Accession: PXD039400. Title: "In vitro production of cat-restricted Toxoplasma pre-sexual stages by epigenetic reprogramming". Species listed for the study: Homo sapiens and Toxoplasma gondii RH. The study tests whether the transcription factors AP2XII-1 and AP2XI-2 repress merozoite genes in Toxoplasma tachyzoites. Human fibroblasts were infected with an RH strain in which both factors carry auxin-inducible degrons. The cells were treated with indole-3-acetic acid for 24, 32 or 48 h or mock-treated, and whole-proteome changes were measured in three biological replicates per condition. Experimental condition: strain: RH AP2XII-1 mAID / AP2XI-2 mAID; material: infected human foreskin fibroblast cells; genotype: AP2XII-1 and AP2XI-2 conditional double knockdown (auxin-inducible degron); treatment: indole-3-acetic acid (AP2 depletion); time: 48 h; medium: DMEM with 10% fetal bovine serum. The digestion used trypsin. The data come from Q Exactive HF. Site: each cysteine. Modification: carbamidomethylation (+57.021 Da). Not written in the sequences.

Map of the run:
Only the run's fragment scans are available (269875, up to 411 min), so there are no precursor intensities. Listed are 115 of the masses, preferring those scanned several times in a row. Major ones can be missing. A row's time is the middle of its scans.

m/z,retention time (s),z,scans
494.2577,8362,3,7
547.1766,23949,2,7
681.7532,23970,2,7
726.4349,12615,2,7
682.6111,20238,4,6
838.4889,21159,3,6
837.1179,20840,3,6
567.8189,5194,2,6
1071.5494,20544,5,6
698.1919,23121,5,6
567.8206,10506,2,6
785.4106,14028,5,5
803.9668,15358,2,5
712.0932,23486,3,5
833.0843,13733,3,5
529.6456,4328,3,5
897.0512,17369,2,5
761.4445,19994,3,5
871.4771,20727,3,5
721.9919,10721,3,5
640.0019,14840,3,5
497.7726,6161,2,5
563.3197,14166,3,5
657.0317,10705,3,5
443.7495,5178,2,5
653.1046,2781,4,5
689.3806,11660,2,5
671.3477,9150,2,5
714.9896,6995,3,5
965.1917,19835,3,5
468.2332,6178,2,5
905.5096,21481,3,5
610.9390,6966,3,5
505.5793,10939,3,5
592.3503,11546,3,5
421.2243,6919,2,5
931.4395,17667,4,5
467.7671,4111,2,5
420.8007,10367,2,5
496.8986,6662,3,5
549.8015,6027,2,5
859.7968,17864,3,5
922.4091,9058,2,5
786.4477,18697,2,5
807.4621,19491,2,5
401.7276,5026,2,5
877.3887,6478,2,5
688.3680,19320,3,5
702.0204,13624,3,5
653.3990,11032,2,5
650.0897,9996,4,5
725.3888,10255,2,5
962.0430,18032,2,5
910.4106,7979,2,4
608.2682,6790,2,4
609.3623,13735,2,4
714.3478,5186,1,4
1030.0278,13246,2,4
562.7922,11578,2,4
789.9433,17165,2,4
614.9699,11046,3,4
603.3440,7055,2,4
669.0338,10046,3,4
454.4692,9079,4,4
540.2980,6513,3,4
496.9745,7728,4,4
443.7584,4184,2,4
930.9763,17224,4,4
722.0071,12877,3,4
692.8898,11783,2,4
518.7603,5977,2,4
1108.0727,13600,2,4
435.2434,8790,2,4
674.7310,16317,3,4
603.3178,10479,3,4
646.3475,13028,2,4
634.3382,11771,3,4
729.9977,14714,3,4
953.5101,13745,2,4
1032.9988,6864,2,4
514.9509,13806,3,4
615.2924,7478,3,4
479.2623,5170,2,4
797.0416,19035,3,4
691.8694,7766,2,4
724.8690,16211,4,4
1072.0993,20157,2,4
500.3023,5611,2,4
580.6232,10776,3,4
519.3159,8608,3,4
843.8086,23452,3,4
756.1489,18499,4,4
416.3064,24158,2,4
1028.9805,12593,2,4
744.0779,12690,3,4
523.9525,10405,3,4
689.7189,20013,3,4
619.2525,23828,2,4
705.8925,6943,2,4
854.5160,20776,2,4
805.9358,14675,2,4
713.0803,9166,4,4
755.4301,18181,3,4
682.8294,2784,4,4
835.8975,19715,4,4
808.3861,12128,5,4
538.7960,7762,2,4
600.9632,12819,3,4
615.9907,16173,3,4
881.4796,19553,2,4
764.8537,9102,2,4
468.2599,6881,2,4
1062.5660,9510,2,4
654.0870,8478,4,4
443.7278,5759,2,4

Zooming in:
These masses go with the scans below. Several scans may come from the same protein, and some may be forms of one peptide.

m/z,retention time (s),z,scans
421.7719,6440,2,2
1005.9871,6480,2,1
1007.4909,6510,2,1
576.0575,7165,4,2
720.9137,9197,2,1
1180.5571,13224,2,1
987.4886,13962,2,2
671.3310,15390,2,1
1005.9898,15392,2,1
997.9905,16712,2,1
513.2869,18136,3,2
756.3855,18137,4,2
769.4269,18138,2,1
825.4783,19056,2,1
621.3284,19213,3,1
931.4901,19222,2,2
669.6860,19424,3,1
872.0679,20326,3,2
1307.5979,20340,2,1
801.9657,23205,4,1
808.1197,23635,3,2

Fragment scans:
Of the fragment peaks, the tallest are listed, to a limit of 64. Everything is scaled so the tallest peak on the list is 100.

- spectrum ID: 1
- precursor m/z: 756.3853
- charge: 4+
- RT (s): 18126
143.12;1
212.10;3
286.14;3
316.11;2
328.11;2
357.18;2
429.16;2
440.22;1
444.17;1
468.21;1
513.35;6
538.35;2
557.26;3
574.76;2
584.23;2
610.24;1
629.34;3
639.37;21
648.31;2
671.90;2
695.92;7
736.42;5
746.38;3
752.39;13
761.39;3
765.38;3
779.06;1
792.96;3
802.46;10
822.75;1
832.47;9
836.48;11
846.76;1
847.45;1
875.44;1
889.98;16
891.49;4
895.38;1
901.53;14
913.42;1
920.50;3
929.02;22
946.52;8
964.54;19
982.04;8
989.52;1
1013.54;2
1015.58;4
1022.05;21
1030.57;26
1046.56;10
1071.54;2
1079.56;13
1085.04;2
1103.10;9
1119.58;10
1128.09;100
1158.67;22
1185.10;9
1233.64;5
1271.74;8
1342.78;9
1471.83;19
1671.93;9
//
Annotation: [(1128.09, "y20++"), (1030.57, "y8"), (929.02, "y16++"), (1158.67, "y9"), (1022.05, "y18++"), (1471.83, "y12"), (964.54, "y17++"), (901.53, "y7"), (1079.56, "y19++"), (752.39, "y20+++"), (836.48, "y14++"), (802.46, "y6"), (1119.58, "y20-NH3++"), (1342.78, "y11"), (1185.10, "y21++"), (1671.93, "y14"), (1271.74, "y10"), (1233.64, "y22++"), (736.42, "y12++"), (891.49, "y15-H2O++"), (212.10, "internal-PN"), (792.96, "y13++"), (920.50, "y16-NH3++"), (286.14, "b3"), (557.26, "b6"), (671.90, "y11++"), (316.11, "internal-DAE"), (1013.54, "y8-NH3"), (584.23, "internal-PDDAGQ"), (538.35, "y4"), (328.11, "internal-PDD"), (357.18, "b4"), (822.75, "y22+++"), (610.24, "internal-PNPDDA"), (468.21, "b5-H2O"), (143.12, "a2")]
Potential peptides: {"GLDAEAPNPDDAGQSIEALKEVYTHLLR": 0.99}

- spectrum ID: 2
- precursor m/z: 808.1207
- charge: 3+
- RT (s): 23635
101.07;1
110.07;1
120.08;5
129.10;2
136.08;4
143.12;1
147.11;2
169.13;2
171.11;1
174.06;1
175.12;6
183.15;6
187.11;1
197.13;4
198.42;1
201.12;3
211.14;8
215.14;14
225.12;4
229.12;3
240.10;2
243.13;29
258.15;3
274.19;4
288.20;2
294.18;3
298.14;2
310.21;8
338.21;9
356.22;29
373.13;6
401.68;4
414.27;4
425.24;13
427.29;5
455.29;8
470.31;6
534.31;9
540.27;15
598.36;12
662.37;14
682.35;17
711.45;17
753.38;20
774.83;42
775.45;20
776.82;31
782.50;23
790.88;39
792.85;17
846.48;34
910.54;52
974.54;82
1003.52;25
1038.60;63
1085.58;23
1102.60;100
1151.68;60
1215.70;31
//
Annotation: [(1102.60, "y9"), (974.54, "y8"), (1038.60, "y9-CH4SO"), (910.54, "y8-CH4SO"), (846.48, "y7"), (1215.70, "y10"), (356.22, "b3"), (243.13, "b2"), (782.50, "y7-CH4SO"), (1085.58, "y9-NH3"), (775.45, "y6"), (711.45, "y6-CH4SO"), (540.27, "internal-PLVDD"), (662.37, "y5"), (215.14, "a2"), (425.24, "internal-PLVD"), (598.36, "y5-CH4SO"), (534.31, "y4"), (338.21, "b3-H2O"), (310.21, "internal-LVP"), (211.14, "internal-PL"), (455.29, "b4"), (470.31, "y4-CH4SO"), (175.12, "y1"), (373.13, "internal-DDAA"), (183.15, "internal-PL-CO"), (427.29, "a4"), (197.13, "internal-VP"), (274.19, "y2"), (225.12, "b2-H2O"), (169.13, "internal-VP-CO"), (101.07, "imm(Q)")]
Potential peptides: {"ELLVPLVDDAAALQQALQM[Oxidation]LVR": 0.99}

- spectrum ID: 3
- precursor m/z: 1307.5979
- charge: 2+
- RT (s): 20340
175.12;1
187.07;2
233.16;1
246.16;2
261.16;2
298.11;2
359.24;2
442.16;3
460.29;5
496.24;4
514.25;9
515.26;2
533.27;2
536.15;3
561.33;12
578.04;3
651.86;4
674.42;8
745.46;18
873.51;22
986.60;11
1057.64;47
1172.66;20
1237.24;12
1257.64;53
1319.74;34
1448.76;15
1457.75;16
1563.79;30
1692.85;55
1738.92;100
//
Annotation: [(1692.85, "y15"), (1057.64, "y10"), (1319.74, "y12"), (1563.79, "y14"), (873.51, "y8"), (1172.66, "y11"), (745.46, "y7"), (1448.76, "y13"), (561.33, "y5"), (986.60, "y9"), (674.42, "y6"), (460.29, "y4"), (651.86, "y12-NH3++"), (442.16, "b5-H2O"), (359.24, "y3"), (187.07, "internal-GE"), (246.16, "y2"), (175.12, "y1")]
Potential peptides: {"SGEGEGEEFEDEFDALQALTTLAR": 0.99}

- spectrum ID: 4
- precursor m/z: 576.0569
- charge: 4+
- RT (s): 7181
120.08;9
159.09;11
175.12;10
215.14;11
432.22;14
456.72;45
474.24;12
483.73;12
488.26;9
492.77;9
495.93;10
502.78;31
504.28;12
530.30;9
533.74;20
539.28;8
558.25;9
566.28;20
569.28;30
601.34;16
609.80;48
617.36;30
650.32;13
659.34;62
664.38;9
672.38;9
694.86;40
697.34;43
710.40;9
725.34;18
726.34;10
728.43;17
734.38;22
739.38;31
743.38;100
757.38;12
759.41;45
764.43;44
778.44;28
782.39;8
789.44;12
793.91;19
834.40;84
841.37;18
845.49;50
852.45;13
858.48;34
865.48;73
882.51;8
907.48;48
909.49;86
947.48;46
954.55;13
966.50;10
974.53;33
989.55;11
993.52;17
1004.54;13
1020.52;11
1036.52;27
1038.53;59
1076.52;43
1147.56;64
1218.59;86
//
Annotation: [(743.38, "y13++"), (1218.59, "y10"), (834.40, "y6"), (1147.56, "y9"), (659.34, "y11++"), (609.80, "y10++"), (947.48, "y7"), (697.34, "y5"), (1076.52, "y8"), (694.86, "y12++"), (569.28, "y4"), (734.38, "y13-H2O++"), (793.91, "y14++"), (432.22, "y3"), (650.32, "y11-H2O++"), (474.24, "y7++"), (215.14, "internal-LT"), (175.12, "y1"), (495.93, "y13+++"), (539.28, "internal-PAVAAE")]
Potential peptides: {"VSSLGASLTPAVAAELHQHQER": 0.99}

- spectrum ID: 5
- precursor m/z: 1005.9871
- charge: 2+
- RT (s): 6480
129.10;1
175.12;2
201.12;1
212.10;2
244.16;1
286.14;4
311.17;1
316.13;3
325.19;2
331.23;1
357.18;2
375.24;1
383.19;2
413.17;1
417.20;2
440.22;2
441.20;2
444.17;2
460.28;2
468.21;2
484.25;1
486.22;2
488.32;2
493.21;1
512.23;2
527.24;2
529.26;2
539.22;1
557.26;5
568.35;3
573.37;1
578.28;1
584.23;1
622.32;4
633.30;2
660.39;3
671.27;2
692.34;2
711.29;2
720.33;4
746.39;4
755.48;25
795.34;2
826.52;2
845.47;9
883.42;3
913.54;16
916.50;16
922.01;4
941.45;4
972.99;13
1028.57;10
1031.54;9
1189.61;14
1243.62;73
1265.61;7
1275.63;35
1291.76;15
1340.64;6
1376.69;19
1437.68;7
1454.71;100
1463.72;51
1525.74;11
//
Relative to scan 1, this peptide measures about 1011.55 Da lighter. The peaks in common include scan 1's b3, b4 and b6. Moved by the same mass, divided by the ion's charge: scan 1's y11 to 331.23 (y3 here), y12 to 460.28 (y4 here), y14 to 660.39 (y6 here), y20++ to 622.32 (y12++ here).
Annotation: [(1454.71, "y14"), (1243.62, "y12"), (916.50, "y9"), (1525.74, "y15"), (845.47, "y8"), (1031.54, "y10"), (1437.68, "y14-NH3"), (1340.64, "y13-NH3"), (557.26, "b6"), (622.32, "y12++"), (286.14, "b3"), (660.39, "y6"), (357.18, "b4"), (212.10, "internal-PN"), (460.28, "y4"), (468.21, "b5-H2O"), (486.22, "b5"), (529.26, "a6"), (573.37, "y5"), (331.23, "y3"), (201.12, "internal-SI"), (129.10, "y1-H2O")]
Potential peptides: {"GLDAEAPNPDDAGQSIEALK": 0.99}

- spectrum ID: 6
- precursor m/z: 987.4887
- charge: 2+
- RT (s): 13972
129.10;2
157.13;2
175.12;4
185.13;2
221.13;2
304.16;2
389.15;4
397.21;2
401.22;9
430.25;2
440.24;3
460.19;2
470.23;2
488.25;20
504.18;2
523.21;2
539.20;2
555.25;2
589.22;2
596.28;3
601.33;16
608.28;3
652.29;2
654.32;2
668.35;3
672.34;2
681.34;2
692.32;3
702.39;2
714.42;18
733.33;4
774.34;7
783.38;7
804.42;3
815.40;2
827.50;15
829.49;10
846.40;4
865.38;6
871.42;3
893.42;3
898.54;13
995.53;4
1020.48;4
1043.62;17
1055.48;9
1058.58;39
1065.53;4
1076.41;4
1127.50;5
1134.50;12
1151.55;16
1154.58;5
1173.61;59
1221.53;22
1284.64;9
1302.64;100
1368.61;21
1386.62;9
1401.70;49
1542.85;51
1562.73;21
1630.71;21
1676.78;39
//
Annotation: [(1302.64, "y11"), (1173.61, "y10"), (1401.70, "y12"), (1676.78, "y14"), (1058.58, "y9"), (488.25, "y4"), (714.42, "y6"), (601.33, "y5"), (827.50, "y7"), (898.54, "y8"), (401.22, "y3"), (1284.64, "y11-H2O"), (783.38, "b7-H2O"), (389.15, "internal-LDC"), (175.12, "y1"), (185.13, "b2"), (157.13, "a2"), (470.23, "y4-H2O"), (460.19, "internal-DCAL"), (304.16, "y2"), (672.34, "b6")]
Potential peptides: {"AILDCVEDCALLLSPER": 0.99}

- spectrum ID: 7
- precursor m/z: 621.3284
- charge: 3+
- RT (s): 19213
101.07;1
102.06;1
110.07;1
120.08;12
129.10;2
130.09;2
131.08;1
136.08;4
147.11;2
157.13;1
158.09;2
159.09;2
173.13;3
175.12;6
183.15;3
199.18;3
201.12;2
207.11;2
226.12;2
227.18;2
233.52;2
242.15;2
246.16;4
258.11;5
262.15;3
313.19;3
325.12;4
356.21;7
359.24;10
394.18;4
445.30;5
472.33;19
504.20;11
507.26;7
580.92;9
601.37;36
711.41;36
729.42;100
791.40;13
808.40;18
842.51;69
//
Annotation: [(729.42, "y6"), (842.51, "y7"), (711.41, "y6-H2O"), (601.37, "y5"), (472.33, "y4"), (120.08, "imm(F)"), (359.24, "y3"), (356.21, "y6-H2O++"), (175.12, "y1"), (258.11, "internal-EQ"), (246.16, "y2"), (199.18, "internal-LL-CO"), (227.18, "internal-LL"), (242.15, "internal-QL"), (158.09, "y1-NH3"), (102.06, "imm(E)"), (131.08, "a2"), (101.07, "imm(Q)")]
Potential peptides: {"ASESFEQQLLQEILAR": 0.90}

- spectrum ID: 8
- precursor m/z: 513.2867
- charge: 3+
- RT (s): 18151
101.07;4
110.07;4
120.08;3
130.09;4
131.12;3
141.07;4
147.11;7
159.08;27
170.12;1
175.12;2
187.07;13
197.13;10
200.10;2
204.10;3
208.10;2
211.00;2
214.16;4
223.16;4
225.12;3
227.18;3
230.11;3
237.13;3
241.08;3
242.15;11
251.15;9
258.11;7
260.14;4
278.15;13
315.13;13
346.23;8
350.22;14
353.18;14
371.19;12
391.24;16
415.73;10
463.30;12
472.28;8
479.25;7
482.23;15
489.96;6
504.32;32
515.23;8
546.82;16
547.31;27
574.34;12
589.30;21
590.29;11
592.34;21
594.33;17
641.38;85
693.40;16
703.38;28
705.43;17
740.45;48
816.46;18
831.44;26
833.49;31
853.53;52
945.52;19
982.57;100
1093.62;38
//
Annotation: [(982.57, "y8"), (641.38, "y5"), (853.53, "y7"), (740.45, "y6"), (1093.62, "y9-NH3"), (504.32, "y4"), (159.08, "a2"), (547.31, "y9-NH3++"), (546.82, "y9-H2O++"), (391.24, "y3"), (353.18, "internal-LQE-H2O"), (350.22, "internal-LVH"), (278.15, "y2"), (187.07, "b2"), (315.13, "b3"), (463.30, "internal-LVHL"), (371.19, "internal-LQE"), (242.15, "internal-QL"), (251.15, "internal-HL"), (258.11, "internal-QE"), (147.11, "y1"), (260.14, "y2-H2O"), (223.16, "internal-HL-CO"), (110.07, "imm(H)"), (101.07, "imm(Q)"), (130.09, "y1-NH3"), (214.16, "internal-QL-CO"), (237.13, "internal-VH"), (227.18, "internal-LL"), (230.11, "internal-QE-CO"), (200.10, "internal-AQ")]
Potential peptides: {"DAQLQELVHLLMK": 0.99}

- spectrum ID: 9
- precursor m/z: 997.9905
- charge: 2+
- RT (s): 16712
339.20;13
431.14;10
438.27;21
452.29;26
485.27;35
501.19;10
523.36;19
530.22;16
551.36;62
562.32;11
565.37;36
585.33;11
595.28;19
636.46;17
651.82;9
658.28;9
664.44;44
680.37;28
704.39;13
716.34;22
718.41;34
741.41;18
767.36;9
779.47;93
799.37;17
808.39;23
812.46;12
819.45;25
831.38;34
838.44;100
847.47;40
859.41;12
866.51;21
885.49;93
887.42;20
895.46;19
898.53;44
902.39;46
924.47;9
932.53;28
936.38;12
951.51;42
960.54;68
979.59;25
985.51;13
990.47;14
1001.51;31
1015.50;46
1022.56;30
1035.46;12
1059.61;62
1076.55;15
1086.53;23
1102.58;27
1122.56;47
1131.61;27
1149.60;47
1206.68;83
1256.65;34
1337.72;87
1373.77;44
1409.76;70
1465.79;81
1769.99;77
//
Annotation: [(1337.72, "y13"), (1206.68, "y12"), (1465.79, "y14"), (960.54, "y10"), (1059.61, "y11"), (847.47, "y9"), (718.41, "y8"), (530.22, "b5"), (936.38, "b8"), (1035.46, "b9"), (562.32, "y6"), (431.14, "b4"), (658.28, "b6")]
Potential peptides: {"ADEDVQMFVLEGVSAVASK": 0.90}

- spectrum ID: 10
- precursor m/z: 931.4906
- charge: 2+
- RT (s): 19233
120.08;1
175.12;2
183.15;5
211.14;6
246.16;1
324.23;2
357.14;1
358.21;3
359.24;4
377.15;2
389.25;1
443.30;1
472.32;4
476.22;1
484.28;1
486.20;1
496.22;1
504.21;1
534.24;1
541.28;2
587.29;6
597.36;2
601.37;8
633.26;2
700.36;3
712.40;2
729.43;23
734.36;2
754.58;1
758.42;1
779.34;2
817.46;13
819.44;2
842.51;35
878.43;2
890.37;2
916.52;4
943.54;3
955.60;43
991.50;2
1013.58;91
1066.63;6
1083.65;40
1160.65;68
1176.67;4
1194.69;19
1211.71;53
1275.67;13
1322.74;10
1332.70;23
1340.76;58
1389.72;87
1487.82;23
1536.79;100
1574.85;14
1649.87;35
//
The same neutral mass as scan 7, at another charge and at about the same time. Recurring here: scan 7's y1, y2, y3, y4, y5, y6 and y7.
Annotation: [(1340.76, "y11"), (1211.71, "y10"), (955.60, "y8"), (1083.65, "y9"), (842.51, "y7"), (1487.82, "y12"), (729.43, "y6"), (1194.69, "y10-NH3"), (1574.85, "y13"), (1322.74, "y11-H2O"), (601.37, "y5"), (1066.63, "y9-NH3"), (359.24, "y3"), (472.32, "y4"), (712.40, "y6-NH3"), (597.36, "y10-H2O++"), (175.12, "y1"), (633.26, "b6-H2O"), (357.14, "b4-H2O"), (246.16, "y2"), (120.08, "imm(F)"), (504.21, "b5-H2O"), (484.28, "internal-LLQE")]
Potential peptides: {"ASESFEQQLLQEILAR": 0.99}

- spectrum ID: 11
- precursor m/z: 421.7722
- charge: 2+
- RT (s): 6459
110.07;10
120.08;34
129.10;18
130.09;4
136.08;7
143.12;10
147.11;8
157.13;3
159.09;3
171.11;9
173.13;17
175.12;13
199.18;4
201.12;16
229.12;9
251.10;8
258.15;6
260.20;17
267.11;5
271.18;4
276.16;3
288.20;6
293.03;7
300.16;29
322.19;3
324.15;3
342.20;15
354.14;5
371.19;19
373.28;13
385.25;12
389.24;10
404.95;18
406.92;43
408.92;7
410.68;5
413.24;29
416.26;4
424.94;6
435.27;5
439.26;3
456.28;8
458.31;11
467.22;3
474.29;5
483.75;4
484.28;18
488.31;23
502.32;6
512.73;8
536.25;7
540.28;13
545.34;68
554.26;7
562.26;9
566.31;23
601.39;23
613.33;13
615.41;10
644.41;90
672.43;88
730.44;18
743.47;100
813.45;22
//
Annotation: [(743.47, "y7"), (672.43, "y6"), (413.24, "internal-AIDL"), (300.16, "internal-AID"), (601.39, "y5"), (488.31, "y4"), (129.10, "y1-H2O"), (260.20, "y2"), (342.20, "internal-IDL"), (373.28, "y3"), (143.12, "a2"), (171.11, "b2"), (147.11, "y1"), (130.09, "y1-NH3")]
Potential peptides: {"VAAIDLLK": 0.99}

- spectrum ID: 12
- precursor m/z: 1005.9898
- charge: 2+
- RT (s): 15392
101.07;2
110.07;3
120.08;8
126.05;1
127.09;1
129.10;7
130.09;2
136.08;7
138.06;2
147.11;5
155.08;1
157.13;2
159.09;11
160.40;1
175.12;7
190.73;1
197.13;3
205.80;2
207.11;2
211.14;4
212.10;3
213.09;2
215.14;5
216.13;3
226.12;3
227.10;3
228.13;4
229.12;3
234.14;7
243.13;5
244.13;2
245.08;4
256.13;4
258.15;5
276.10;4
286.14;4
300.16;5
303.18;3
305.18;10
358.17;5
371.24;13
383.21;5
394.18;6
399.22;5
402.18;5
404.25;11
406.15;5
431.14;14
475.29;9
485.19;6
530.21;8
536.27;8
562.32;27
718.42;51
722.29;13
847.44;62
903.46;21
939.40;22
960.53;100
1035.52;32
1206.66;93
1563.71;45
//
Compared with scan 9, the neutral mass is about 16.00 Da heavier. The peaks in common include scan 9's b4, b5, y6, y8, y10 and y12.
Annotation: [(960.53, "y10"), (1206.66, "y12"), (847.44, "y9"), (718.42, "y8"), (562.32, "y6"), (431.14, "b4"), (404.25, "y4"), (305.18, "y3"), (475.29, "y5"), (530.21, "b5"), (120.08, "imm(F)"), (234.14, "y2"), (129.10, "y1-H2O"), (243.13, "internal-LE"), (215.14, "internal-LE-CO"), (300.16, "internal-LEG"), (399.22, "internal-VLEG"), (147.11, "y1"), (228.13, "internal-VQ"), (245.08, "internal-DE"), (276.10, "internal-QM[Oxidation]"), (286.14, "internal-EGV"), (226.12, "internal-GVS-H2O"), (216.13, "y2-H2O"), (130.09, "y1-NH3"), (244.13, "internal-GVS"), (101.07, "imm(Q)")]
Potential peptides: {"ADEDVQM[Oxidation]FVLEGVSAVASK": 0.99}

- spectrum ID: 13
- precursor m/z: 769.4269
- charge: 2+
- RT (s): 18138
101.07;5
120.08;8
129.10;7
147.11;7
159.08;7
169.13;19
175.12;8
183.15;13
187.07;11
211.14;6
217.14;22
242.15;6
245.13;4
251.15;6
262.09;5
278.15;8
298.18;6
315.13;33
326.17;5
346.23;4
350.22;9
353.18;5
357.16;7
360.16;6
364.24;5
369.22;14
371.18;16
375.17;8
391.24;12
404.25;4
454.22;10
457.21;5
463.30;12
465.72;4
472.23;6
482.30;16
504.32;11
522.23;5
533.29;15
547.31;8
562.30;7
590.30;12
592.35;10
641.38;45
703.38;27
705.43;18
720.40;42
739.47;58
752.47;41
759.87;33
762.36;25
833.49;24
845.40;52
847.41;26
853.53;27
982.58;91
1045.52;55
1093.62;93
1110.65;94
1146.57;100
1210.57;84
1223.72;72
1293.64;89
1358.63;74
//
Same neutral mass as scan 8, at another charge and at about the same time. The peaks in common include that scan's b3, y1, y2, y3, y4, y5, y7 and y8.
Annotation: [(1110.65, "y9"), (1093.62, "y9-NH3"), (982.58, "y8"), (1223.72, "y10"), (641.38, "y5"), (315.13, "b3"), (853.53, "y7"), (391.24, "y3"), (187.07, "b2"), (504.32, "y4"), (350.22, "internal-LVH"), (547.31, "y9-NH3++"), (278.15, "y2"), (159.08, "a2"), (147.11, "y1"), (129.10, "y1-H2O"), (101.07, "imm(Q)"), (364.24, "internal-HLL")]
Potential peptides: {"DAQLQELVHLLMK": 0.99}

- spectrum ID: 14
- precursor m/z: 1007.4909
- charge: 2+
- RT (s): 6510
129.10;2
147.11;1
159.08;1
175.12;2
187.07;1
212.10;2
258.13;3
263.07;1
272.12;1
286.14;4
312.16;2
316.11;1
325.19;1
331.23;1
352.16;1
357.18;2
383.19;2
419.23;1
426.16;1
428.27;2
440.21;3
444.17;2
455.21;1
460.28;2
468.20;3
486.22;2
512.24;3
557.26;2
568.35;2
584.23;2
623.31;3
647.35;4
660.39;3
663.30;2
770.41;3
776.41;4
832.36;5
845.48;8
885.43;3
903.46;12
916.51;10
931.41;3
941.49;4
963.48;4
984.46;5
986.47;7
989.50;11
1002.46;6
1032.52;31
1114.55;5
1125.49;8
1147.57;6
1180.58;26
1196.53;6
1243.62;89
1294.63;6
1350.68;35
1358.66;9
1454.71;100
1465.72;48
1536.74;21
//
Annotation: [(1454.71, "y14"), (1243.62, "y12"), (916.51, "y9"), (845.48, "y8"), (286.14, "b3"), (660.39, "y6"), (468.20, "b5-H2O"), (212.10, "internal-PN"), (584.23, "internal-PDDAGQ"), (486.22, "b5"), (357.18, "b4"), (460.28, "y4"), (129.10, "y1-H2O"), (557.26, "b6"), (272.12, "internal-AEA"), (147.11, "y1"), (187.07, "internal-DA"), (331.23, "y3"), (316.11, "internal-DAE")]
Potential peptides: {"GLDAEAPNPDDAGQSIEALK as its M+3 isotope": 0.99}

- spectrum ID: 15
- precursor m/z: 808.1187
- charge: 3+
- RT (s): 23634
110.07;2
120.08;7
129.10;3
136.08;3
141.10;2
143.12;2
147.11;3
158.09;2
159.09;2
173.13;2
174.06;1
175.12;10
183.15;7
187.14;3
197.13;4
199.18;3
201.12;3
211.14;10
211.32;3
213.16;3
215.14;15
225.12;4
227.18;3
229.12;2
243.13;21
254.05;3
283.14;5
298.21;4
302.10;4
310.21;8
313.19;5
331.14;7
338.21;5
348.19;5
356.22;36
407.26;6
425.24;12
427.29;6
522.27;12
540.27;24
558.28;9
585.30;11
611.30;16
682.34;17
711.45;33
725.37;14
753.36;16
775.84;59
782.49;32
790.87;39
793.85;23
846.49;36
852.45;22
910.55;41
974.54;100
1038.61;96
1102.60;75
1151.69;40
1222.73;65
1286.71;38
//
The same precursor as scan 2 and at about the same time. Recurring here: scan 2's b2, b3, y1, y7, y8 and y9.
Annotation: [(974.54, "y8"), (1038.61, "y9-CH4SO"), (1102.60, "y9"), (1222.73, "y11-CH4SO"), (910.55, "y8-CH4SO"), (1151.69, "y10-CH4SO"), (1286.71, "y11"), (356.22, "b3"), (846.49, "y7"), (711.45, "y6-CH4SO"), (782.49, "y7-CH4SO"), (540.27, "internal-PLVDD"), (243.13, "b2"), (611.30, "internal-PLVDDA"), (215.14, "a2"), (425.24, "internal-PLVD"), (175.12, "y1"), (310.21, "internal-LVP"), (313.19, "internal-ALQ"), (338.21, "b3-H2O"), (225.12, "b2-H2O"), (302.10, "internal-DDA"), (158.09, "y1-NH3")]
Potential peptides: {"ELLVPLVDDAAALQQALQM[Oxidation]LVR": 0.90}

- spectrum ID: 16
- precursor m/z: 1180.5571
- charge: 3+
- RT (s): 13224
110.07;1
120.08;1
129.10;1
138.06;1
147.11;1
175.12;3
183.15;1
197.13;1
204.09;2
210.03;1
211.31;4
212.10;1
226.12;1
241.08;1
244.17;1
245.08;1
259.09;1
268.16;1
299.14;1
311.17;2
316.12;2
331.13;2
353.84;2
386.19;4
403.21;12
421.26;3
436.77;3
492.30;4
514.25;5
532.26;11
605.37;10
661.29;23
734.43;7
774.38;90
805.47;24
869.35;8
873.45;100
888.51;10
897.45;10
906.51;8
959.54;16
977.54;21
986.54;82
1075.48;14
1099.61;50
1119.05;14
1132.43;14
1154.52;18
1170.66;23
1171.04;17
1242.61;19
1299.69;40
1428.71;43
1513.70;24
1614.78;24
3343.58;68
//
Annotation: [(873.45, "y7"), (774.38, "y6"), (986.54, "y8"), (1099.61, "y9"), (1428.71, "y12"), (1299.69, "y11"), (1614.78, "y14"), (805.47, "b8"), (1170.66, "y10"), (661.29, "y5"), (977.54, "b10"), (959.54, "b10-H2O"), (403.21, "y3"), (532.26, "y4"), (888.51, "b9-H2O"), (605.37, "b6"), (906.51, "b9"), (734.43, "b7"), (514.25, "y4-H2O"), (386.19, "y3-NH3"), (492.30, "b5"), (175.12, "y1"), (421.26, "b4"), (241.08, "internal-EE-H2O"), (259.09, "internal-EE"), (110.07, "imm(H)"), (245.08, "internal-DE")]
Potential peptides: {"IVAHALEATAGGSEADEGDEGEEEALLVIEEPMR as its M+2 isotope": 0.99}

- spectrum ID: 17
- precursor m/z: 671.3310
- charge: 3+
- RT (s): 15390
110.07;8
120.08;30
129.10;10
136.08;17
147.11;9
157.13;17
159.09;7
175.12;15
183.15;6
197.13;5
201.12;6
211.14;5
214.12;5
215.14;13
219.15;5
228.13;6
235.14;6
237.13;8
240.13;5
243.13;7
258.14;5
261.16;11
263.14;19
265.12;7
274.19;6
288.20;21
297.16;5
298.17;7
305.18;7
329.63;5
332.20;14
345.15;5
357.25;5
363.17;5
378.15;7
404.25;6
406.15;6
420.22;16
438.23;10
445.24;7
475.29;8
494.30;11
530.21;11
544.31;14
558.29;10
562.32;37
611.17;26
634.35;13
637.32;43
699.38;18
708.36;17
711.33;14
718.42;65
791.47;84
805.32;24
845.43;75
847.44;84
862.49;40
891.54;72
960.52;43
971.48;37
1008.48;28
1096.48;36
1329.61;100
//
Annotation: [(847.44, "y9"), (718.42, "y8"), (960.52, "y10"), (562.32, "y6"), (120.08, "imm(F)"), (805.32, "b7"), (544.31, "y6-H2O"), (530.21, "b5"), (129.10, "y1-H2O"), (147.11, "y1"), (475.29, "y5"), (305.18, "y3"), (404.25, "y4"), (240.13, "internal-VSA-H2O"), (258.14, "internal-VSA")]
Potential peptides: {"ADEDVQM[Oxidation]FVLEGVSAVASK as its M+1 isotope": 0.99}

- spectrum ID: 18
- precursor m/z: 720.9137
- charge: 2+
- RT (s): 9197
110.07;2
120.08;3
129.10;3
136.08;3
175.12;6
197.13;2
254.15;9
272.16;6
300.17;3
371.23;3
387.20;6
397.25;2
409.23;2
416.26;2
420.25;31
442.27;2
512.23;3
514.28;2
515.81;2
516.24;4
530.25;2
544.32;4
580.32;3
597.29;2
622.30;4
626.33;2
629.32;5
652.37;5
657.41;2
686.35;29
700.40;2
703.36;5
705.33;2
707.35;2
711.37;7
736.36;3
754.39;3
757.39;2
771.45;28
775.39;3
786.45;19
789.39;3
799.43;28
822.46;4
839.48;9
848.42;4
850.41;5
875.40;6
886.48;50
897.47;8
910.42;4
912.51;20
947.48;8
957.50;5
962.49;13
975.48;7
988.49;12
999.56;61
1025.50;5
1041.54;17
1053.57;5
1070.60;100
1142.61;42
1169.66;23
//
Annotation: [(1070.60, "y9"), (999.56, "y8"), (886.48, "y7"), (771.45, "y6"), (1169.66, "y10"), (254.15, "b3-H2O"), (175.12, "y1"), (652.37, "b7-H2O"), (1053.57, "y9-NH3"), (544.32, "y4"), (371.23, "b4"), (657.41, "y5"), (416.26, "y3"), (442.27, "b5")]
Potential peptides: {"ASLVAIDNLQQLR": 0.99}
Probable co-eluting peptide: EAVTEILGIEPDR/2 at m/z 721.38, with y3 387.20, y4 516.24, b5 530.25, y5 629.32, y6 686.35, y7 799.43, y8 912.51, y10 1142.61

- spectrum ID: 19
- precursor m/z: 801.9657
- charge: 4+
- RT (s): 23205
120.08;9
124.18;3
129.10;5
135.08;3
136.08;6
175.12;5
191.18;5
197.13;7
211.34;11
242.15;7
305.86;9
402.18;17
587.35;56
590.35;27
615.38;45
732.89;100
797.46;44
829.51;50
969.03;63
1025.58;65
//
Annotation: [(829.51, "y8"), (615.38, "y6"), (402.18, "b3"), (242.15, "b2"), (129.10, "y1-H2O")]
Potential peptides: {"QLCVAAKPPALHPPLVNELVNLTIALANVK as its M+1 isotope": 0.45, "QLCVAAKPPALHPPLVN[Deamidated]ELVNLTIALANVK": 0.15, "none of these": 0.40}
The extra dalton could be deamidation or an isotope peak.

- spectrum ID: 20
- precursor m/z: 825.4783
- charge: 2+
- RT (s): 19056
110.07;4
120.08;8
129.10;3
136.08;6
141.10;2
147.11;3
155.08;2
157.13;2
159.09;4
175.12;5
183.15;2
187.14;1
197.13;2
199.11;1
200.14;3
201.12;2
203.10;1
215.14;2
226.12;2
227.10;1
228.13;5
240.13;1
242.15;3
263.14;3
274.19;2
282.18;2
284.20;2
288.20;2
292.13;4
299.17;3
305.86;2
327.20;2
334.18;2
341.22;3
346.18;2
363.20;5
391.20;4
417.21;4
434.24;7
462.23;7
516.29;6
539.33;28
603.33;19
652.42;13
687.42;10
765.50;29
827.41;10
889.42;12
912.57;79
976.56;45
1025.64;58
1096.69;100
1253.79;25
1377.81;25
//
Annotation: [(1096.69, "y10-CH4SO"), (912.57, "y8-CH4SO"), (976.56, "y8"), (765.50, "y7-CH4SO"), (539.33, "y5-CH4SO"), (603.33, "y5"), (652.42, "y6-CH4SO"), (120.08, "imm(F)"), (136.08, "imm(Y)"), (175.12, "y1"), (363.20, "a4"), (391.20, "b4"), (263.14, "b2"), (334.18, "b3")]
Potential peptides: {"VYAGVAIFLIPALM[Oxidation]R": 0.35, "none of these": 0.65}

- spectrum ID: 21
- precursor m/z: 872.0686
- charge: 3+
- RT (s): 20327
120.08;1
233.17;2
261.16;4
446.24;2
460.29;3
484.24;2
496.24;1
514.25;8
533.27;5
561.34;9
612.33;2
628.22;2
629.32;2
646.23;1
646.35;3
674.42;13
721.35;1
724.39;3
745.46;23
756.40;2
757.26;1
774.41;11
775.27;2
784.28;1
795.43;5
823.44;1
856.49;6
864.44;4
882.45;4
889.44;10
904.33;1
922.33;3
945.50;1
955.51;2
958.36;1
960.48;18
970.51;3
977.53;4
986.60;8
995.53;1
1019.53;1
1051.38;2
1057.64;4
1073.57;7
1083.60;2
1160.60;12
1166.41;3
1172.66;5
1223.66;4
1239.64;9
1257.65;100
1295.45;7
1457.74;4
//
Same neutral mass as scan 3, in a different charge state and at about the same time. The peaks in common include that scan's y4, y5, y6, y7, y9, y10 and y11.
Annotation: [(745.46, "y7"), (674.42, "y6"), (561.34, "y5"), (986.60, "y9"), (1295.45, "b12"), (856.49, "y8-NH3"), (1172.66, "y11"), (1057.64, "y10"), (1166.41, "b11"), (460.29, "y4"), (922.33, "b9"), (1051.38, "b10"), (775.27, "b8"), (628.22, "b7-H2O"), (904.33, "b9-H2O"), (757.26, "b8-H2O"), (646.23, "b7"), (120.08, "imm(F)")]
Potential peptides: {"SGEGEGEEFEDEFDALQALTTLAR": 0.99}
Probable co-eluting peptide: FLVPTLSDPIASLPSLADQLSSSPR/3 at m/z 871.14, with b2 261.16, y4 446.24, y5 533.27, y6 646.35, y7 774.41, y8 889.44, y9 960.48, y11 1160.60, y12 1257.65

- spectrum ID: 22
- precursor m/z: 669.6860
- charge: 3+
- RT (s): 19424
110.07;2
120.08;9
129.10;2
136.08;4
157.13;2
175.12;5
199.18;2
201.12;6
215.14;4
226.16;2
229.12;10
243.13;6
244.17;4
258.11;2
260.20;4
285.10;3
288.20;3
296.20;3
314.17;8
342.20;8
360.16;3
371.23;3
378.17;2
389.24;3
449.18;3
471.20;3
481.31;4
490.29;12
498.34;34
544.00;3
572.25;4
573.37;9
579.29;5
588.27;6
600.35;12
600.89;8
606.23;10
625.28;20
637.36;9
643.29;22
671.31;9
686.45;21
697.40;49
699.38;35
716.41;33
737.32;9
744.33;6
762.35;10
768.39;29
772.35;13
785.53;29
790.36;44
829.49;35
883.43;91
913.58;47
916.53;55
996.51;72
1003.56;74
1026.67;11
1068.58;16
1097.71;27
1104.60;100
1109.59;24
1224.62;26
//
Annotation: [(1104.60, "y9"), (1003.56, "y8"), (916.53, "y7"), (790.36, "b7"), (829.49, "y6"), (699.38, "y5-NH3"), (498.34, "y4"), (716.41, "y5"), (643.29, "b6"), (625.28, "b6-H2O"), (772.35, "b7-H2O"), (600.35, "y10-H2O++"), (120.08, "imm(F)"), (201.12, "internal-SL"), (175.12, "y1"), (579.29, "b6-CH4SO"), (215.14, "internal-IT"), (481.31, "y4-NH3"), (288.20, "y2"), (471.20, "b4"), (285.10, "b2"), (110.07, "imm(H)")]
Potential peptides: {"HM[Oxidation]SVATFITSSLW[Dioxidation]PLLR": 0.90}

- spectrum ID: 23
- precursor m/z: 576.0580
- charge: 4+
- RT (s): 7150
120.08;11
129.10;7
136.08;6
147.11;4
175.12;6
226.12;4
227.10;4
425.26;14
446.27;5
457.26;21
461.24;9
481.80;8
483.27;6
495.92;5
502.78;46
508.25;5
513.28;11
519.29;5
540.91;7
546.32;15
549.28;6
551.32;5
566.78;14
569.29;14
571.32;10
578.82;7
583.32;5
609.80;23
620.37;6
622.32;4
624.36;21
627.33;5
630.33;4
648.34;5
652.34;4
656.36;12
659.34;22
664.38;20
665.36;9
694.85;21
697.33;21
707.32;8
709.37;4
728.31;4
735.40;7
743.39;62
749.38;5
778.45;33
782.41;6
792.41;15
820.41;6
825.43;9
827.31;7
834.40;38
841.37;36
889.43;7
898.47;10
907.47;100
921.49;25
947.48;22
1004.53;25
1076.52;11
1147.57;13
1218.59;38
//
The same precursor as scan 4. The peaks in common include that scan's y8, y9, y10, y10++, y11++, y12++, y13++ and y13+++.
Annotation: [(743.39, "y13++"), (834.40, "y6"), (1218.59, "y10"), (609.80, "y10++"), (659.34, "y11++"), (947.48, "y7"), (694.85, "y12++"), (697.33, "y5"), (569.29, "y4"), (1147.57, "y9"), (1076.52, "y8"), (175.12, "y1"), (495.92, "y13+++")]
Potential peptides: {"VSSLGASLTPAVAAELHQHQER": 0.99}

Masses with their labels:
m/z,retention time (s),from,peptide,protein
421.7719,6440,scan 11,VAAIDLLK,Transportin-3 (A0A7J6KBI2)
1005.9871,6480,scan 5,GLDAEAPNPDDAGQSIEALK,Transportin-3 (A0A7J6KBI2)
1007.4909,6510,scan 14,GLDAEAPNPDDAGQSIEALK as its M+3 isotope,Transportin-3 (A0A7J6KBI2)
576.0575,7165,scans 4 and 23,VSSLGASLTPAVAAELHQHQER,Transportin-3 (A0A7J6KBI2)
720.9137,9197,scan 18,ASLVAIDNLQQLR,Transportin-3 (A0A7J6KBI2)
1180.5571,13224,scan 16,IVAHALEATAGGSEADEGDEGEEEALLVIEEPMR as its M+2 isotope,Transportin-3 (A0A7J6KBI2)
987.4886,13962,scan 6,AILDCVEDCALLLSPER,Transportin-3 (A0A7J6KBI2)
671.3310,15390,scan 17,ADEDVQM[Oxidation]FVLEGVSAVASK as its M+1 isotope,Transportin-3 (A0A7J6KBI2)
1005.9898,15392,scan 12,ADEDVQM[Oxidation]FVLEGVSAVASK,Transportin-3 (A0A7J6KBI2)
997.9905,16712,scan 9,ADEDVQMFVLEGVSAVASK,Transportin-3 (A0A7J6KBI2)
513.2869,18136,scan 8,DAQLQELVHLLMK,Transportin-3 (A0A7J6KBI2)
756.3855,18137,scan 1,GLDAEAPNPDDAGQSIEALKEVYTHLLR,Transportin-3 (A0A7J6KBI2)
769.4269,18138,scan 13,DAQLQELVHLLMK,Transportin-3 (A0A7J6KBI2)
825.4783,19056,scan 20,VYAGVAIFLIPALM[Oxidation]R (only a guess),"Transportin-3 (A0A7J6KBI2), if the peptide is right"
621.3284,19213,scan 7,ASESFEQQLLQEILAR,Transportin-3 (A0A7J6KBI2)
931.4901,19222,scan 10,ASESFEQQLLQEILAR,Transportin-3 (A0A7J6KBI2)
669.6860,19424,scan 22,HM[Oxidation]SVATFITSSLW[Dioxidation]PLLR,Transportin-3 (A0A7J6KBI2)
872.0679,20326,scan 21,SGEGEGEEFEDEFDALQALTTLAR,Transportin-3 (A0A7J6KBI2)
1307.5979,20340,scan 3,SGEGEGEEFEDEFDALQALTTLAR,Transportin-3 (A0A7J6KBI2)
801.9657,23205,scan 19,QLCVAAKPPALHPPLVNELVNLTIALANVK as its M+1 isotope (only a guess),"Transportin-3 (A0A7J6KBI2), if the peptide is right"
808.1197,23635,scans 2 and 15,ELLVPLVDDAAALQQALQM[Oxidation]LVR,Transportin-3 (A0A7J6KBI2)

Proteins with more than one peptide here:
- Scans 1, 2, 3, 4, 5, 6, 7, 8, 9, 10, 11, 12, 13, 14, 15, 16, 17, 18, 21, 22 and 23: 13 peptides of Transportin-3 (TGRH88_012620, A0A7J6KBI2, Toxoplasma gondii). These scans cover residues 436-451, 467-490, 510-522, 532-565, 603-630, 657-686, 696-717, 775-804, 876-894 and 958-974 of its 1252 residues. Scans 19 and 20 may belong here too.